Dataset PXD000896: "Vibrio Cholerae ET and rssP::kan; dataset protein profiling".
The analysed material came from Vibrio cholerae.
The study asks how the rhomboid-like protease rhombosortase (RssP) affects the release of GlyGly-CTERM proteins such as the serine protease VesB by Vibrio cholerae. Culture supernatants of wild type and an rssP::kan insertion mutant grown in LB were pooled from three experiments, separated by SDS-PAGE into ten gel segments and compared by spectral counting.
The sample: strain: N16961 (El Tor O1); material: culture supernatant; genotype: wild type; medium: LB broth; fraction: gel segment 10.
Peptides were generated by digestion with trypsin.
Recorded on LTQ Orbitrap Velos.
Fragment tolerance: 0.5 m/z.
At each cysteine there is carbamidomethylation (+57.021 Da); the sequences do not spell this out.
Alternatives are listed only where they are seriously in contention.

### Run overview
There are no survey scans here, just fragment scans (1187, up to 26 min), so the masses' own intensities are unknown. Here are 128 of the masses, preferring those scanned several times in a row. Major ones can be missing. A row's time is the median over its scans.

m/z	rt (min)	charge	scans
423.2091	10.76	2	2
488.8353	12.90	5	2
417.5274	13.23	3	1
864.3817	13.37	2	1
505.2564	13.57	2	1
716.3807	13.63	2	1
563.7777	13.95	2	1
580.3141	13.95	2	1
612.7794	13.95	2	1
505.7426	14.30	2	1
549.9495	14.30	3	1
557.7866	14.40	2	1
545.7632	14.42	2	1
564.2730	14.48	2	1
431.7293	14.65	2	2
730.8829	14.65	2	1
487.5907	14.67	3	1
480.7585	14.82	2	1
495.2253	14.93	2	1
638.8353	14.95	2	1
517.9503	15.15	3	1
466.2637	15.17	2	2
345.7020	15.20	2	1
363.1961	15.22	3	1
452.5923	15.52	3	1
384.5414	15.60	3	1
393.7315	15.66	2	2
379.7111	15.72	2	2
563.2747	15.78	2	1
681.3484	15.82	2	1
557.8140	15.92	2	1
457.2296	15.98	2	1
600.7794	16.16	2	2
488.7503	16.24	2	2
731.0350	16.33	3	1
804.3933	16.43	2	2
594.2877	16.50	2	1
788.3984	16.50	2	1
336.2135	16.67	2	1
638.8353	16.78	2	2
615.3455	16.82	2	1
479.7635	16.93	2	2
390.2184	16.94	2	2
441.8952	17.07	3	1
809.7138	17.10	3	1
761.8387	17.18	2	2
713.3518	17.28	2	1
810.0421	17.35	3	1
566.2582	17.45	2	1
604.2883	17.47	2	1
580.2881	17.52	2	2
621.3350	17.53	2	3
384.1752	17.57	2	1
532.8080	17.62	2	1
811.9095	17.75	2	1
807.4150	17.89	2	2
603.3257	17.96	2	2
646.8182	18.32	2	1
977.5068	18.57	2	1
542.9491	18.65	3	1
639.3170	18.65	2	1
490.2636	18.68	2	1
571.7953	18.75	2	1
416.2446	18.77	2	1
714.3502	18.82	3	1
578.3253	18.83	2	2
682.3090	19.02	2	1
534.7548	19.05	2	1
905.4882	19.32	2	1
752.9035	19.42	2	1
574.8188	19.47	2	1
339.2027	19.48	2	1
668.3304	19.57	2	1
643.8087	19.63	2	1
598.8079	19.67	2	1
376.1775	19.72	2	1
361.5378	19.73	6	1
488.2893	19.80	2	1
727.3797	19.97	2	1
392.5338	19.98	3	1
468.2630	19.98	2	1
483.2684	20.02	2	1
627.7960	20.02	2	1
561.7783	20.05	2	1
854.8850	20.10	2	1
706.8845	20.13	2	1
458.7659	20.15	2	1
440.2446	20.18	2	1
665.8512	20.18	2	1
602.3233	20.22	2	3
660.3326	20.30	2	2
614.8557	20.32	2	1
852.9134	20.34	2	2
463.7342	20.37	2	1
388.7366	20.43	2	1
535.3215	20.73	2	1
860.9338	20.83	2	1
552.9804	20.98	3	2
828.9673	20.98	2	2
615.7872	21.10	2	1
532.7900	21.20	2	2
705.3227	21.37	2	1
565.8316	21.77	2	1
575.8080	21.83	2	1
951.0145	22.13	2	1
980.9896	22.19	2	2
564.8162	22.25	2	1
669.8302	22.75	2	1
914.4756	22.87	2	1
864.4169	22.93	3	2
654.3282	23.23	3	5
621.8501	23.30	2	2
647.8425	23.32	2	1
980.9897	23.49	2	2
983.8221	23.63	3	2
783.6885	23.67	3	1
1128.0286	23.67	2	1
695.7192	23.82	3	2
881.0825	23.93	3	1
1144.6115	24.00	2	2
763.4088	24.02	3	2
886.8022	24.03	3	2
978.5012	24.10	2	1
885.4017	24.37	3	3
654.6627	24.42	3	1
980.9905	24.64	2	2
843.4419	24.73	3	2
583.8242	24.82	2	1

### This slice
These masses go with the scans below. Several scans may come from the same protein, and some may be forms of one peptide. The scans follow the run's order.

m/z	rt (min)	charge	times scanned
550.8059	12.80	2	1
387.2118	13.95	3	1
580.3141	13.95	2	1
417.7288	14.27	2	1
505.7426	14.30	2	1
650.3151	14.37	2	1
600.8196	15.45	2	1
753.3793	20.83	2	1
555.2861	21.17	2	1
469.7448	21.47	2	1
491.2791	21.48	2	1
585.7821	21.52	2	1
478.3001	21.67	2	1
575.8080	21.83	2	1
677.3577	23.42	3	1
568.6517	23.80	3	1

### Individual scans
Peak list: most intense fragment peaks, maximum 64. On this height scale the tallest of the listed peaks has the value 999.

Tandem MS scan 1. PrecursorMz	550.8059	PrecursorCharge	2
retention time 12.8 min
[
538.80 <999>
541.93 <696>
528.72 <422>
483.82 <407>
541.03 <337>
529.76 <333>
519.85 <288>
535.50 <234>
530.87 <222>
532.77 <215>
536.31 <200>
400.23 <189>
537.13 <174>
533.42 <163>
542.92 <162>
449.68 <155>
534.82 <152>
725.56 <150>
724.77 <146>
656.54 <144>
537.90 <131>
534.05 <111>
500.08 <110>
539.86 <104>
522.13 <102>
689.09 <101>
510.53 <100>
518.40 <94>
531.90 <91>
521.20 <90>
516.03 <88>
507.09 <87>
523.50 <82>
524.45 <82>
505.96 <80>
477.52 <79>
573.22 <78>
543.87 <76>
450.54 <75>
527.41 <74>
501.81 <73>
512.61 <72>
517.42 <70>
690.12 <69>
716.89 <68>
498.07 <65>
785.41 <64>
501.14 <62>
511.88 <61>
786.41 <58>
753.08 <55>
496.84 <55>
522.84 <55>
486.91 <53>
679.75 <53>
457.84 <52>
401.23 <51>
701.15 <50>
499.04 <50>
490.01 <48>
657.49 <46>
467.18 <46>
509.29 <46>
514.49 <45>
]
Peaks accounted for:
400.23: y3 +PQR
528.72: y4 +K
656.54: y5 +Q
541.93: p-H2O^2
401.23: y3 iso1
657.49: y5 iso1
Matches:
  TTLEQKPQR [98%]
Protein: Iron(III) ABC transporter periplasmic iron-compound-binding protein (yclQ, A0A0H6TUM9)

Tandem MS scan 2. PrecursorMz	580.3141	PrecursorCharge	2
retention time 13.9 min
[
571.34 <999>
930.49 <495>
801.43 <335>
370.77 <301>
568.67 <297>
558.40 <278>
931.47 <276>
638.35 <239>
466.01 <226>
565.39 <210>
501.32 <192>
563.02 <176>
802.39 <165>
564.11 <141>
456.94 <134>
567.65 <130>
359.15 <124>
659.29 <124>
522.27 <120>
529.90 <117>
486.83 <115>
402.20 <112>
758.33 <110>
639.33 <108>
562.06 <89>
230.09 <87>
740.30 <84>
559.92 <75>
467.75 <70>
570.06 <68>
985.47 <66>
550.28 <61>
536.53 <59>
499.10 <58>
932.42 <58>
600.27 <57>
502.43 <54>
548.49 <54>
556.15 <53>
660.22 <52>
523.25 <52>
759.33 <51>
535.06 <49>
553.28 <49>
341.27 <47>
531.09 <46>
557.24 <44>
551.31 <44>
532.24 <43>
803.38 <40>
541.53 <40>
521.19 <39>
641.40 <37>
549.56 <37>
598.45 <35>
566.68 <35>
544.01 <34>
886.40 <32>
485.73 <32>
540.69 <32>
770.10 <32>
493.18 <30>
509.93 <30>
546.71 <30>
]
Peaks accounted for:
402.20: y3 +QVR
501.32: y4 +V
638.35: y5 +H
801.43: y6 +Y
930.49: y7 +E
466.01: y7^2
529.90: y8^2 +K
230.09: b2 +TK
359.15: b3 +E
522.27: b4 +Y
659.29: b5 +H
758.33: b6 +V
886.40: b7 +Q
985.47: b8 +V
341.27: b3-H2O
740.30: b6-H2O
370.77: b6-H2O^2
571.34: p-H2O^2
502.43: y4 iso1
523.25: b4 iso1
639.33: y5 iso1
660.22: b5 iso1
759.33: b6 iso1
802.39: y6 iso1
931.47: y7 iso1
Matches:
  TKEYHVQVR [99%]
Protein: ABC transporter substrate-binding protein (FLM02_07500, A0A544H8A8)

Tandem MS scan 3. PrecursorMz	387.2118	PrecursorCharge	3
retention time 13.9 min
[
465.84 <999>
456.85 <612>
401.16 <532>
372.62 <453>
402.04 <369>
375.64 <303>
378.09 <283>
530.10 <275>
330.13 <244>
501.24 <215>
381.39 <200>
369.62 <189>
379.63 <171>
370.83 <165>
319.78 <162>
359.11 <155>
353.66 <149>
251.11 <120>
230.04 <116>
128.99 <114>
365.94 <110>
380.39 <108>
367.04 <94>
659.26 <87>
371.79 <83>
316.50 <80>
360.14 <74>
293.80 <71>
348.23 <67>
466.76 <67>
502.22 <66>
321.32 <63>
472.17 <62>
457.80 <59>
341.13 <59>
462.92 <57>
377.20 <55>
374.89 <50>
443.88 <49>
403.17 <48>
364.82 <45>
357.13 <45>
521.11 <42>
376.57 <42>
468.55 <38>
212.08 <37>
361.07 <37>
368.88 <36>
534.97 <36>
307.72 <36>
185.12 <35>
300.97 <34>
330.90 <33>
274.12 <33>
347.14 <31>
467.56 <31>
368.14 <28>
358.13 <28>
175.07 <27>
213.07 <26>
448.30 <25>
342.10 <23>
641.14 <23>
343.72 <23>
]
The same neutral mass as scan 2, in a different charge state and at about the same time. The peaks in common include scan 2's b2, b3, b5, y4, y7^2 and y8^2.
Peaks accounted for:
175.07: y1 +R
274.12: y2 +V
501.24: y4 +VQ
251.11: y4^2
319.78: y5^2 +H
401.16: y6^2 +Y
465.84: y7^2 +E
530.10: y8^2 +K
353.66: y8^3
230.04: b2 +TK
359.11: b3 +E
659.26: b5 +YH
330.13: b5^2
379.63: b6^2 +V
456.85: y7-H2O^2
212.08: b2-H2O
341.13: b3-H2O
381.39: p-H2O^3
502.22: y4 iso1
Matches:
  TKEYHVQVR [99%]
Protein: ABC transporter substrate-binding protein (FLM02_07500, A0A544H8A8)

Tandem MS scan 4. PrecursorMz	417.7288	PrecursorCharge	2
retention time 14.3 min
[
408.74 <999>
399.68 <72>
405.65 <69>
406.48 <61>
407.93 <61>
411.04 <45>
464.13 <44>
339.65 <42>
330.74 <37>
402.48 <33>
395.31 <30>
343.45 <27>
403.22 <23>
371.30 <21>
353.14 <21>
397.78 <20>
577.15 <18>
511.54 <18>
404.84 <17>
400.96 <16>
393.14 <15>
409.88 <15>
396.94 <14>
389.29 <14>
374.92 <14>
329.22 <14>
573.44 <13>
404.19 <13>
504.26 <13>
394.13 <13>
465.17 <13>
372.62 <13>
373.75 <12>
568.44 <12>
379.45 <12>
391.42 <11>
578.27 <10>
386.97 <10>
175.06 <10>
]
Peaks accounted for:
464.13: y4
339.65: y6^2 +TI
371.30: b4
353.14: b4-H2O
408.74: p-H2O^2
465.17: y4 iso1
Matches:
  VGTIAM[+15.9949]AR [98%]
Protein: Peptidyl-prolyl cis-trans isomerase (BC353_03300, A0A085Q619)

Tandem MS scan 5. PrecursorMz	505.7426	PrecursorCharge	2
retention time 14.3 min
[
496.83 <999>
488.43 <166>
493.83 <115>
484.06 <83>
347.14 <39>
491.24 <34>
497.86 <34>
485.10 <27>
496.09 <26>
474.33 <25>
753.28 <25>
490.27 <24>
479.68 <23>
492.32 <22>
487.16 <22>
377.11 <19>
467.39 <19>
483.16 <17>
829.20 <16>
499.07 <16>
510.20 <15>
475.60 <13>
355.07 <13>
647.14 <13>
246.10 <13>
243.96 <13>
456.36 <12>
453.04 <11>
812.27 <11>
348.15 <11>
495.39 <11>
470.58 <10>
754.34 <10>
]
Peaks accounted for:
347.14: y3 +TVK
753.28: y6 +NEY
484.06: b4-NH3
496.83: p-H2O^2
485.10: b4-NH3 iso1
754.34: y6 iso1
Matches:
  QENEYTVK [98%]
Protein: DUF333 domain-containing protein (FXE67_10575, A0A5C9T100)

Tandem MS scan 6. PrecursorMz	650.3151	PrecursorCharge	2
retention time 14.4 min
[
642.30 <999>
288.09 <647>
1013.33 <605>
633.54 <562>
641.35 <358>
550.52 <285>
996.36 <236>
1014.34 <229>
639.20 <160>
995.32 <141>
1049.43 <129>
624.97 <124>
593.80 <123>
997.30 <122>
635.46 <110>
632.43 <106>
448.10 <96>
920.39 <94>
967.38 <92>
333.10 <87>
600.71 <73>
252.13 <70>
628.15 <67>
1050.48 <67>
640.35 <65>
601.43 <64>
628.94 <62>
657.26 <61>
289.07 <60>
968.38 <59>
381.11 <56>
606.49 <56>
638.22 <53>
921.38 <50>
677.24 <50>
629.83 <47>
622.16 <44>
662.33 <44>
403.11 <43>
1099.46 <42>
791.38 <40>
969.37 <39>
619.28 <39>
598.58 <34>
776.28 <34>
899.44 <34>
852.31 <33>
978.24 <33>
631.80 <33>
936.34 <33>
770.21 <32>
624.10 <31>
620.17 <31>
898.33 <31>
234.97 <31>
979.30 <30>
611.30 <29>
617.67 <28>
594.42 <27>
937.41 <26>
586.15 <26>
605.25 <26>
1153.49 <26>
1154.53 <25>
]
Peaks accounted for:
333.10: y3 +GEK
448.10: y4 +D
677.24: y6 +TK
776.28: y7 +V
936.34: y8 +C
1099.46: y9 +Y
550.52: y9^2
852.31: b7
967.38: b8 +D
1153.49: b10 +GE
605.25: b5-H2O
996.36: a9
641.35: p-H2O^2
968.38: b8 iso1
Matches:
  VTYCVTKDGEK [90%]
Protein: DUF333 domain-containing protein (FXE67_10575, A0A5C9T100)

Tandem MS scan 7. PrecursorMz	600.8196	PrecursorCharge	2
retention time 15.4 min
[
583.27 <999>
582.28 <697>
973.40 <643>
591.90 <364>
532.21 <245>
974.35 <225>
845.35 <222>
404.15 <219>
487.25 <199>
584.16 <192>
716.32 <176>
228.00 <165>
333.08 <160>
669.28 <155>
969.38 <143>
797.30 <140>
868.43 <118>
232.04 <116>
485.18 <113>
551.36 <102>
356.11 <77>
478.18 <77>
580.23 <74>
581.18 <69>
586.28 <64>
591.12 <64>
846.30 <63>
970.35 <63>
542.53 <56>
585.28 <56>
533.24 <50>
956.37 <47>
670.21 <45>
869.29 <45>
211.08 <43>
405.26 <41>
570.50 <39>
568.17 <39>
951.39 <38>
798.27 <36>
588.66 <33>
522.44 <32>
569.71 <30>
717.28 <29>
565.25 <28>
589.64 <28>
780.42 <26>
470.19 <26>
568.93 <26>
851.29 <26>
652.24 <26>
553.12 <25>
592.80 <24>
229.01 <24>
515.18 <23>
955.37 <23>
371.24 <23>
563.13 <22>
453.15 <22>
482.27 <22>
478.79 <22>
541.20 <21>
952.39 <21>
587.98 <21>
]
Peaks accounted for:
232.04: y2 +GR
333.08: y3 +T
404.15: y4 +A
532.21: y5 +Q
716.32: y7 +LA
845.35: y8 +E
973.40: y9 +Q
487.25: y9^2
551.36: y10^2 +Q
228.00: b2 +VQ
356.11: b3 +Q
485.18: b4 +E
669.28: b6 +LA
797.30: b7 +Q
868.43: b8 +A
969.38: b9 +T
515.18: y5-NH3
586.28: y6-NH3
955.37: y9-H2O
956.37: y9-NH3
211.08: b2-NH3
580.23: b5-H2O
652.24: b6-NH3
851.29: b8-NH3
951.39: b9-H2O
591.90: p-H2O^2
405.26: y4 iso1
533.24: y5 iso1
670.21: b6 iso1
717.28: y7 iso1
798.27: b7 iso1
846.30: y8 iso1
869.29: b8 iso1
970.35: b9 iso1
974.35: y9 iso1
Matches:
  VQQELAQATGR [99%]
Protein: ABC transporter substrate-binding protein (FLM02_07500, A0A544H8A8)

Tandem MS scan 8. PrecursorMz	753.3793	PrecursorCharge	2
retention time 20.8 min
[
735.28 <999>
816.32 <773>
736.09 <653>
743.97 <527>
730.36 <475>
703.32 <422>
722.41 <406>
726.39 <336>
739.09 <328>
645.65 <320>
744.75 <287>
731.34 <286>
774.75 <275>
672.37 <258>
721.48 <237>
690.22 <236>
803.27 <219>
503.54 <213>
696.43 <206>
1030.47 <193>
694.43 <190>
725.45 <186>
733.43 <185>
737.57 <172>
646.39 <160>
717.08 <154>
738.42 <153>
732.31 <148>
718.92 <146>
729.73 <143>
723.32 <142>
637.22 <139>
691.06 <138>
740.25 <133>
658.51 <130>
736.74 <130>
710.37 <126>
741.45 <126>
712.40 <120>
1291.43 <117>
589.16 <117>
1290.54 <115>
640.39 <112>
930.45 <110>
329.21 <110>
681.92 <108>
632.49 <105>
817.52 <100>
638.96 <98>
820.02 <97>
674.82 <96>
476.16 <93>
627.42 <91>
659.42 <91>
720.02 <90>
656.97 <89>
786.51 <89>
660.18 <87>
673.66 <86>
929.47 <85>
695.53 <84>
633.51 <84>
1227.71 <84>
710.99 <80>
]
Peaks accounted for:
703.32: y7
816.32: y8 +L
929.47: y9 +I
1030.47: y10 +T
1290.54: y12 +LM[+15.9949]
645.65: y12^2
329.21: b3 +SQL
476.16: b4 +M[+15.9949]
690.22: b6 +TI
803.27: b7 +L
672.37: b6-H2O
743.97: p-H2O^2
691.06: b6 iso1
1291.43: y12 iso1
Matches:
  SQLM[+15.9949]TILAEDSGPK [99%]
Protein: Uncharacterized protein (FXF03_15045, A0ABD7SHP3)

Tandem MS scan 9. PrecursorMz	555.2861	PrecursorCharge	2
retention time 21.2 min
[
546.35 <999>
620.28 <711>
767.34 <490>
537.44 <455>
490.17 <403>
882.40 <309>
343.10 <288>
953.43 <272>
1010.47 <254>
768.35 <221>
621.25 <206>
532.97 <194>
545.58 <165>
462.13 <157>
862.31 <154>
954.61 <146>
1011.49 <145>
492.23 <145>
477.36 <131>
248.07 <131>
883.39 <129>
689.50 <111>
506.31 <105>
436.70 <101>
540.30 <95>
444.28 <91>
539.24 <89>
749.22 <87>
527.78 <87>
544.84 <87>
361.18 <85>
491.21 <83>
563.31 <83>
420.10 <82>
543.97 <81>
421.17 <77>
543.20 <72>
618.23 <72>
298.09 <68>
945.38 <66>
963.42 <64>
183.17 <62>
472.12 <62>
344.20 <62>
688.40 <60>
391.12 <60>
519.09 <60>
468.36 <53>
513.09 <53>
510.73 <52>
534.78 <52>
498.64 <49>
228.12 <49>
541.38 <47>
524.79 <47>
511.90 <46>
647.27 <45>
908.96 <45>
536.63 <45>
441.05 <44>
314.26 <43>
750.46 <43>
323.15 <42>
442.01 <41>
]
Peaks accounted for:
248.07: y2 +TK
361.18: y3 +L
492.23: y4 +M
563.31: y5 +A
620.28: y6 +G
767.34: y7 +F
882.40: y8 +D
953.43: y9 +A
477.36: y9^2
1010.47: y10 +G
228.12: b3 +VGA
343.10: b4 +D
490.17: b5 +F
618.23: b7 +GA
749.22: b8 +M
862.31: b9 +L
963.42: b10 +T
472.12: b5-H2O
945.38: b10-H2O
462.13: a5
546.35: p-H2O^2
491.21: b5 iso1
621.25: y6 iso1
768.35: y7 iso1
883.39: y8 iso1
954.61: y9 iso1
1011.49: y10 iso1
Matches:
  VGADFGAMLTK [99%]
Protein: Possible flagellar protein; ORF2 (O30665)

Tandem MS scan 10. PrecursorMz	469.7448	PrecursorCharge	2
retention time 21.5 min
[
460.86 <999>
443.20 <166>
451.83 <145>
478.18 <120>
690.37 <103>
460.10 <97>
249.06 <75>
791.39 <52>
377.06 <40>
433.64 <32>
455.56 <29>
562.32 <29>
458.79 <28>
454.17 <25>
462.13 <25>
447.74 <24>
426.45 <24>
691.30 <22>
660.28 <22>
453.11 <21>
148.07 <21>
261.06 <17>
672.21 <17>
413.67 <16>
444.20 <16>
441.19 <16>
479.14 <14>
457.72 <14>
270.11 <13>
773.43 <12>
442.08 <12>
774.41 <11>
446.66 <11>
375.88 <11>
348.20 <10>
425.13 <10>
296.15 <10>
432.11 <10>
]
Peaks accounted for:
148.07: y1 +E
249.06: y2 +T
377.06: y3 +Q
478.18: y4 +T
562.32: b5
690.37: b6 +Q
660.28: y6-H2O
443.20: b4-H2O
460.86: p-H2O^2
444.20: b4-H2O iso1
479.14: y4 iso1
691.30: b6 iso1
Matches:
  FLSITQTE [99%]
Protein: ABC transporter substrate-binding protein (FLM02_07500, A0A544H8A8)

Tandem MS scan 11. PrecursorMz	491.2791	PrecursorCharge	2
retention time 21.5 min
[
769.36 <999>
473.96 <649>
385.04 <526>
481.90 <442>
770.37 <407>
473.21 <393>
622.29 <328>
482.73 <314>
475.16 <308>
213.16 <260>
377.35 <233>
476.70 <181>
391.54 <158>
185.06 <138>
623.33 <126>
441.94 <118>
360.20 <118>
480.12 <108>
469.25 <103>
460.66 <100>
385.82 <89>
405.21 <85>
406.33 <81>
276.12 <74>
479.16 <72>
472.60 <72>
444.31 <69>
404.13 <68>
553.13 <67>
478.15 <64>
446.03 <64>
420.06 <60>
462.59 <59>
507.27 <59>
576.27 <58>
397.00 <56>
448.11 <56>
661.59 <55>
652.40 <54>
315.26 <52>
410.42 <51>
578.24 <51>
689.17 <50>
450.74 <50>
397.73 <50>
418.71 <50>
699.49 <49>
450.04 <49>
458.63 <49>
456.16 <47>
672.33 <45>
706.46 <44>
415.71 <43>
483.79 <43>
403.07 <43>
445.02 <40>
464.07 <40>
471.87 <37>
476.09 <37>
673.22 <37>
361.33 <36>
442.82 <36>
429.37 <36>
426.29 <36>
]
Peaks accounted for:
276.12: y2 +TR
404.13: y3 +Q
622.29: y5 +FA
769.36: y6 +F
385.04: y6^2
441.94: y7^2 +L
213.16: b2 +VL
360.20: b3 +F
507.27: b4 +F
578.24: b5 +A
706.46: b6 +Q
185.06: a2
481.90: p-H2O^2
361.33: b3 iso1
623.33: y5 iso1
770.37: y6 iso1
Matches:
  VLFFAQTR [99%]
Protein: Molybdopterin synthase sulfur carrier subunit (moaD, A0A5B1BZI7)

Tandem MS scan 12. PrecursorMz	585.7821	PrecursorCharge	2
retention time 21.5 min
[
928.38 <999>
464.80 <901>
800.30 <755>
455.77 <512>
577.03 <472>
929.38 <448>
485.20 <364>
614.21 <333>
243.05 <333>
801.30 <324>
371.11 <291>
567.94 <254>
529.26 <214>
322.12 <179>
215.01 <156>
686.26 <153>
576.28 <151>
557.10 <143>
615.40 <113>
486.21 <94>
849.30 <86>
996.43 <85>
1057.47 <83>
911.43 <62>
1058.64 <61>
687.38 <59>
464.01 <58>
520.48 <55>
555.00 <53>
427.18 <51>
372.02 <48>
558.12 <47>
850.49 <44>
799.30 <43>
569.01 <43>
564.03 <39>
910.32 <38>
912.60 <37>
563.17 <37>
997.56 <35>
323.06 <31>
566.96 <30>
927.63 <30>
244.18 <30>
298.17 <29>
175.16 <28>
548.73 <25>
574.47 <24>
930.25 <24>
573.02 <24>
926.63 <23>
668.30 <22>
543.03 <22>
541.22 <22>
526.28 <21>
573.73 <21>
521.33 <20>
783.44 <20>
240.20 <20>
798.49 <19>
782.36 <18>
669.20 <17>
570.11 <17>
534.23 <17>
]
Peaks accounted for:
175.16: y1 +R
322.12: y2 +F
485.20: y3 +Y
614.21: y4 +E
800.30: y5 +W
928.38: y6 +Q
464.80: y6^2
1057.47: y7 +E
243.05: b2 +IE
371.11: b3 +Q
557.10: b4 +W
686.26: b5 +E
849.30: b6 +Y
996.43: b7 +F
782.36: y5-H2O
910.32: y6-H2O
911.43: y6-NH3
455.77: y6-H2O^2
668.30: b5-H2O
215.01: a2
529.26: y7^2 or a4
577.03: p-H2O^2
372.02: b3 iso1
486.21: y3 iso1
558.12: b4 iso1
615.40: y4 iso1
687.38: b5 iso1
801.30: y5 iso1
850.49: b6 iso1
912.60: y6-NH3 iso1
929.38: y6 iso1
997.56: b7 iso1
1058.64: y7 iso1
Matches:
  IEQWEYFR [99%]
Protein: DUF333 domain-containing protein (FXE67_10575, A0A5C9T100)

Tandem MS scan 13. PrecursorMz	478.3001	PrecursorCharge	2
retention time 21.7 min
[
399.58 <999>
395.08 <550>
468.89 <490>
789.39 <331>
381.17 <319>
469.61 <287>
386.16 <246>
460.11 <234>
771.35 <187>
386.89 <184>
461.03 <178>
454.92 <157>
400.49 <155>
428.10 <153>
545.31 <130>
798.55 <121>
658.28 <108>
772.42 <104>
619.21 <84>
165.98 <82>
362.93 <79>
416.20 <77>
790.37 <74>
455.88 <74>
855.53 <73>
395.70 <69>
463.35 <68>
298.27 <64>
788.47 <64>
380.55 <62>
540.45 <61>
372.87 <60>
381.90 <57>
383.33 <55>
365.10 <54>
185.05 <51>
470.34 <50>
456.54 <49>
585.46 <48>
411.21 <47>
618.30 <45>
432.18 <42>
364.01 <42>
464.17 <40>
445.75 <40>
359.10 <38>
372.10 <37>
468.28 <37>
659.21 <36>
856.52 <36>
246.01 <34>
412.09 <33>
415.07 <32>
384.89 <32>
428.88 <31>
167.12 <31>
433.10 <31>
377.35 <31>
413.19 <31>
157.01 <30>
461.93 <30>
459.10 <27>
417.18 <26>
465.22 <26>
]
Peaks accounted for:
246.01: y2 +AR
359.10: y3 +I
416.20: y4 +G
545.31: y5 +E
658.28: y6 +L
771.35: y7 +I
386.16: y7^2
185.05: b2 +LA
298.27: b3 +I
411.21: b4 +L
540.45: b5 +E
468.89: p-H2O^2
417.18: y4 iso1
659.21: y6 iso1
772.42: y7 iso1
Matches:
  LAILEGIAR [99%]
Protein: Antitoxin (D6U24_19240, A0A2A1YPK5)

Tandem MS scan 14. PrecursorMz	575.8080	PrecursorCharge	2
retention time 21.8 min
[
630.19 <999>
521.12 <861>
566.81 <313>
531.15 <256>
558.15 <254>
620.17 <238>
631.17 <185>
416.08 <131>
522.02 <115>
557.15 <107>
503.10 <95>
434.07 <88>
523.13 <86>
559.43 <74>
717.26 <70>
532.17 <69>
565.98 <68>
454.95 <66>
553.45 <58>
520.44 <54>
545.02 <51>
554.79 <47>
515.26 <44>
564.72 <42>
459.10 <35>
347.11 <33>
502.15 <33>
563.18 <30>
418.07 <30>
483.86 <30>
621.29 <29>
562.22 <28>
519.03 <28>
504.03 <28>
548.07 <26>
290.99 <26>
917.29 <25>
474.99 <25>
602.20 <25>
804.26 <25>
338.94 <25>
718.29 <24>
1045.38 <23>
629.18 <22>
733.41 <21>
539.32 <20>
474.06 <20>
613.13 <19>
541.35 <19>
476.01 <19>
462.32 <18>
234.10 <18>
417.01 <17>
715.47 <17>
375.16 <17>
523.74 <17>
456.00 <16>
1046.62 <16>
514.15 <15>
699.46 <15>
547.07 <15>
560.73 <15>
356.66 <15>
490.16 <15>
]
Peaks accounted for:
434.07: y4
521.12: y5 +S
620.17: y6 +V
733.41: y7 +L
418.07: b4
531.15: b5 +L
630.19: b6 +V
717.26: b7 +S
917.29: b9 +SL
1045.38: b10 +Q
416.08: y4-H2O
503.10: y5-H2O
566.81: p-H2O^2
522.02: y5 iso1
532.17: b5 iso1
621.29: y6 iso1
631.17: b6 iso1
718.29: b7 iso1
Matches:
  FAQALVSSLQS [99%]
Protein: UPF0352 protein VC_2040 (VC_2040, Q9KQF8)

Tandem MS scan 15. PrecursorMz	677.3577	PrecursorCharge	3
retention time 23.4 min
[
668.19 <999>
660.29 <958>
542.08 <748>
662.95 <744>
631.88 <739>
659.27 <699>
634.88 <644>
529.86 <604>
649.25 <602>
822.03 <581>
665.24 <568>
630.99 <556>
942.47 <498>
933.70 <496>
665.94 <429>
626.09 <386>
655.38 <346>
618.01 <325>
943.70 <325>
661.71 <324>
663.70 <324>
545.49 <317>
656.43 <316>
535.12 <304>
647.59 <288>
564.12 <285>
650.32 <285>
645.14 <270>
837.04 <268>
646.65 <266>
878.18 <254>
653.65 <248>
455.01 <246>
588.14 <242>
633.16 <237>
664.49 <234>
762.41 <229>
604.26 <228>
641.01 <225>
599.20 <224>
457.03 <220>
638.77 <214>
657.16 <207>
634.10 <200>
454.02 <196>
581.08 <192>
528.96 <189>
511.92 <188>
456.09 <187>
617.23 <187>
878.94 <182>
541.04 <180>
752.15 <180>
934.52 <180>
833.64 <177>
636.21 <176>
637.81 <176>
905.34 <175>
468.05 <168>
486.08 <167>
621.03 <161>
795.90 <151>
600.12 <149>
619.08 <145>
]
Peaks accounted for:
649.25: y5
762.41: y6 +L
833.64: y7 +A
545.49: y9^2 +QQ
752.15: y13^2
634.88: b12^2
822.03: b15^2 +LNM[+15.9949]
942.47: b17^2 +LQ
535.12: y4 or b10^2
650.32: y5 iso1
Matches:
  EPSLTLNSVQQALNM[+15.9949]LQK [90%]
Protein: ABC transporter substrate-binding protein (FLM02_07500, A0A544H8A8)

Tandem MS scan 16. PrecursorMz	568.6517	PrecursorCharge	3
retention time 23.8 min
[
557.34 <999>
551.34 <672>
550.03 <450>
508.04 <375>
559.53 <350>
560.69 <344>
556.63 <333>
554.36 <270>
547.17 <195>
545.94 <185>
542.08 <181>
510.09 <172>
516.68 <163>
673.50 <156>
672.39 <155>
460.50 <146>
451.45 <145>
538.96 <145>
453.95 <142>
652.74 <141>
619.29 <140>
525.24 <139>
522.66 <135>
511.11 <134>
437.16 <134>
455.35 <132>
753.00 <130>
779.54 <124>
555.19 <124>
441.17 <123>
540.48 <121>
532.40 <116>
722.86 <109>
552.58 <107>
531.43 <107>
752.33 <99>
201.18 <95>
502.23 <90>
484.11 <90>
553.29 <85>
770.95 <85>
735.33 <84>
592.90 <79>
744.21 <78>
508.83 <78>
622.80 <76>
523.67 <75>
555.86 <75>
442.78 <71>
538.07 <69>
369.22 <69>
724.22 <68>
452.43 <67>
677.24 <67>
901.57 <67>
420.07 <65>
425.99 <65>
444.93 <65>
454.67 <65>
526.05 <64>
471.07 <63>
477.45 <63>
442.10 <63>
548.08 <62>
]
Peaks accounted for:
652.74: y13^2
201.18: b2 +AE
502.23: b5 +SLT
559.53: b6 +G
779.54: b16^2
901.57: b10-H2O
451.45: b10-H2O^2
508.04: b11-H2O^2
557.34: b12-H2O^2
531.43: a6
460.50: y4 or b10^2
Matches:
  AESLTGSATTLVLEALK [90%]
Protein: ABC transporter substrate-binding protein (FLM02_07500, A0A544H8A8)

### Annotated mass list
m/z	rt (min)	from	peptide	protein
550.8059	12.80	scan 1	TTLEQKPQR	yclQ
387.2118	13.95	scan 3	TKEYHVQVR	ABC transporter substrate-binding protein (A0A544H8A8)
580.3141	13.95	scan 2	TKEYHVQVR	ABC transporter substrate-binding protein (A0A544H8A8)
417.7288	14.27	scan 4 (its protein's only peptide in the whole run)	VGTIAM[+15.9949]AR	Peptidyl-prolyl cis-trans isomerase (A0A085Q619) (rests on one peptide)
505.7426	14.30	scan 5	QENEYTVK	DUF333 domain-containing protein (A0A5C9T100)
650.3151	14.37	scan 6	VTYCVTKDGEK	DUF333 domain-containing protein (A0A5C9T100)
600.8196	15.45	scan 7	VQQELAQATGR	ABC transporter substrate-binding protein (A0A544H8A8)
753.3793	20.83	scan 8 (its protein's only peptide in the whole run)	SQLM[+15.9949]TILAEDSGPK	Uncharacterized protein (A0ABD7SHP3) (rests on one peptide)
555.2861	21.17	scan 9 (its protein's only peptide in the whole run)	VGADFGAMLTK	Possible flagellar protein; ORF2 (O30665) (rests on one peptide)
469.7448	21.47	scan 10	FLSITQTE	ABC transporter substrate-binding protein (A0A544H8A8)
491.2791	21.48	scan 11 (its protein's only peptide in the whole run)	VLFFAQTR	moaD (rests on one peptide)
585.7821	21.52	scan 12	IEQWEYFR	DUF333 domain-containing protein (A0A5C9T100)
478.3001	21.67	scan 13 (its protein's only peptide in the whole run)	LAILEGIAR	Antitoxin (A0A2A1YPK5) (rests on one peptide)
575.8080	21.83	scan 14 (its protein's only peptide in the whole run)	FAQALVSSLQS	VC_2040 (rests on one peptide)
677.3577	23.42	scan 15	EPSLTLNSVQQALNM[+15.9949]LQK	ABC transporter substrate-binding protein (A0A544H8A8)
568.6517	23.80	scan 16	AESLTGSATTLVLEALK	ABC transporter substrate-binding protein (A0A544H8A8)

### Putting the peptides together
- Scans 2, 3, 7, 10, 15 and 16: 5 peptides of ABC transporter substrate-binding protein (FLM02_07500, A0A544H8A8). These scans cover residues 49-65, 81-91, 156-173, 209-217 and 250-257 of its 257 residues.
- Scans 5, 6 and 12: 3 peptides of DUF333 domain-containing protein (FXE67_10575, A0A5C9T100). These scans cover residues 22-29 and 59-77 of its 83 residues.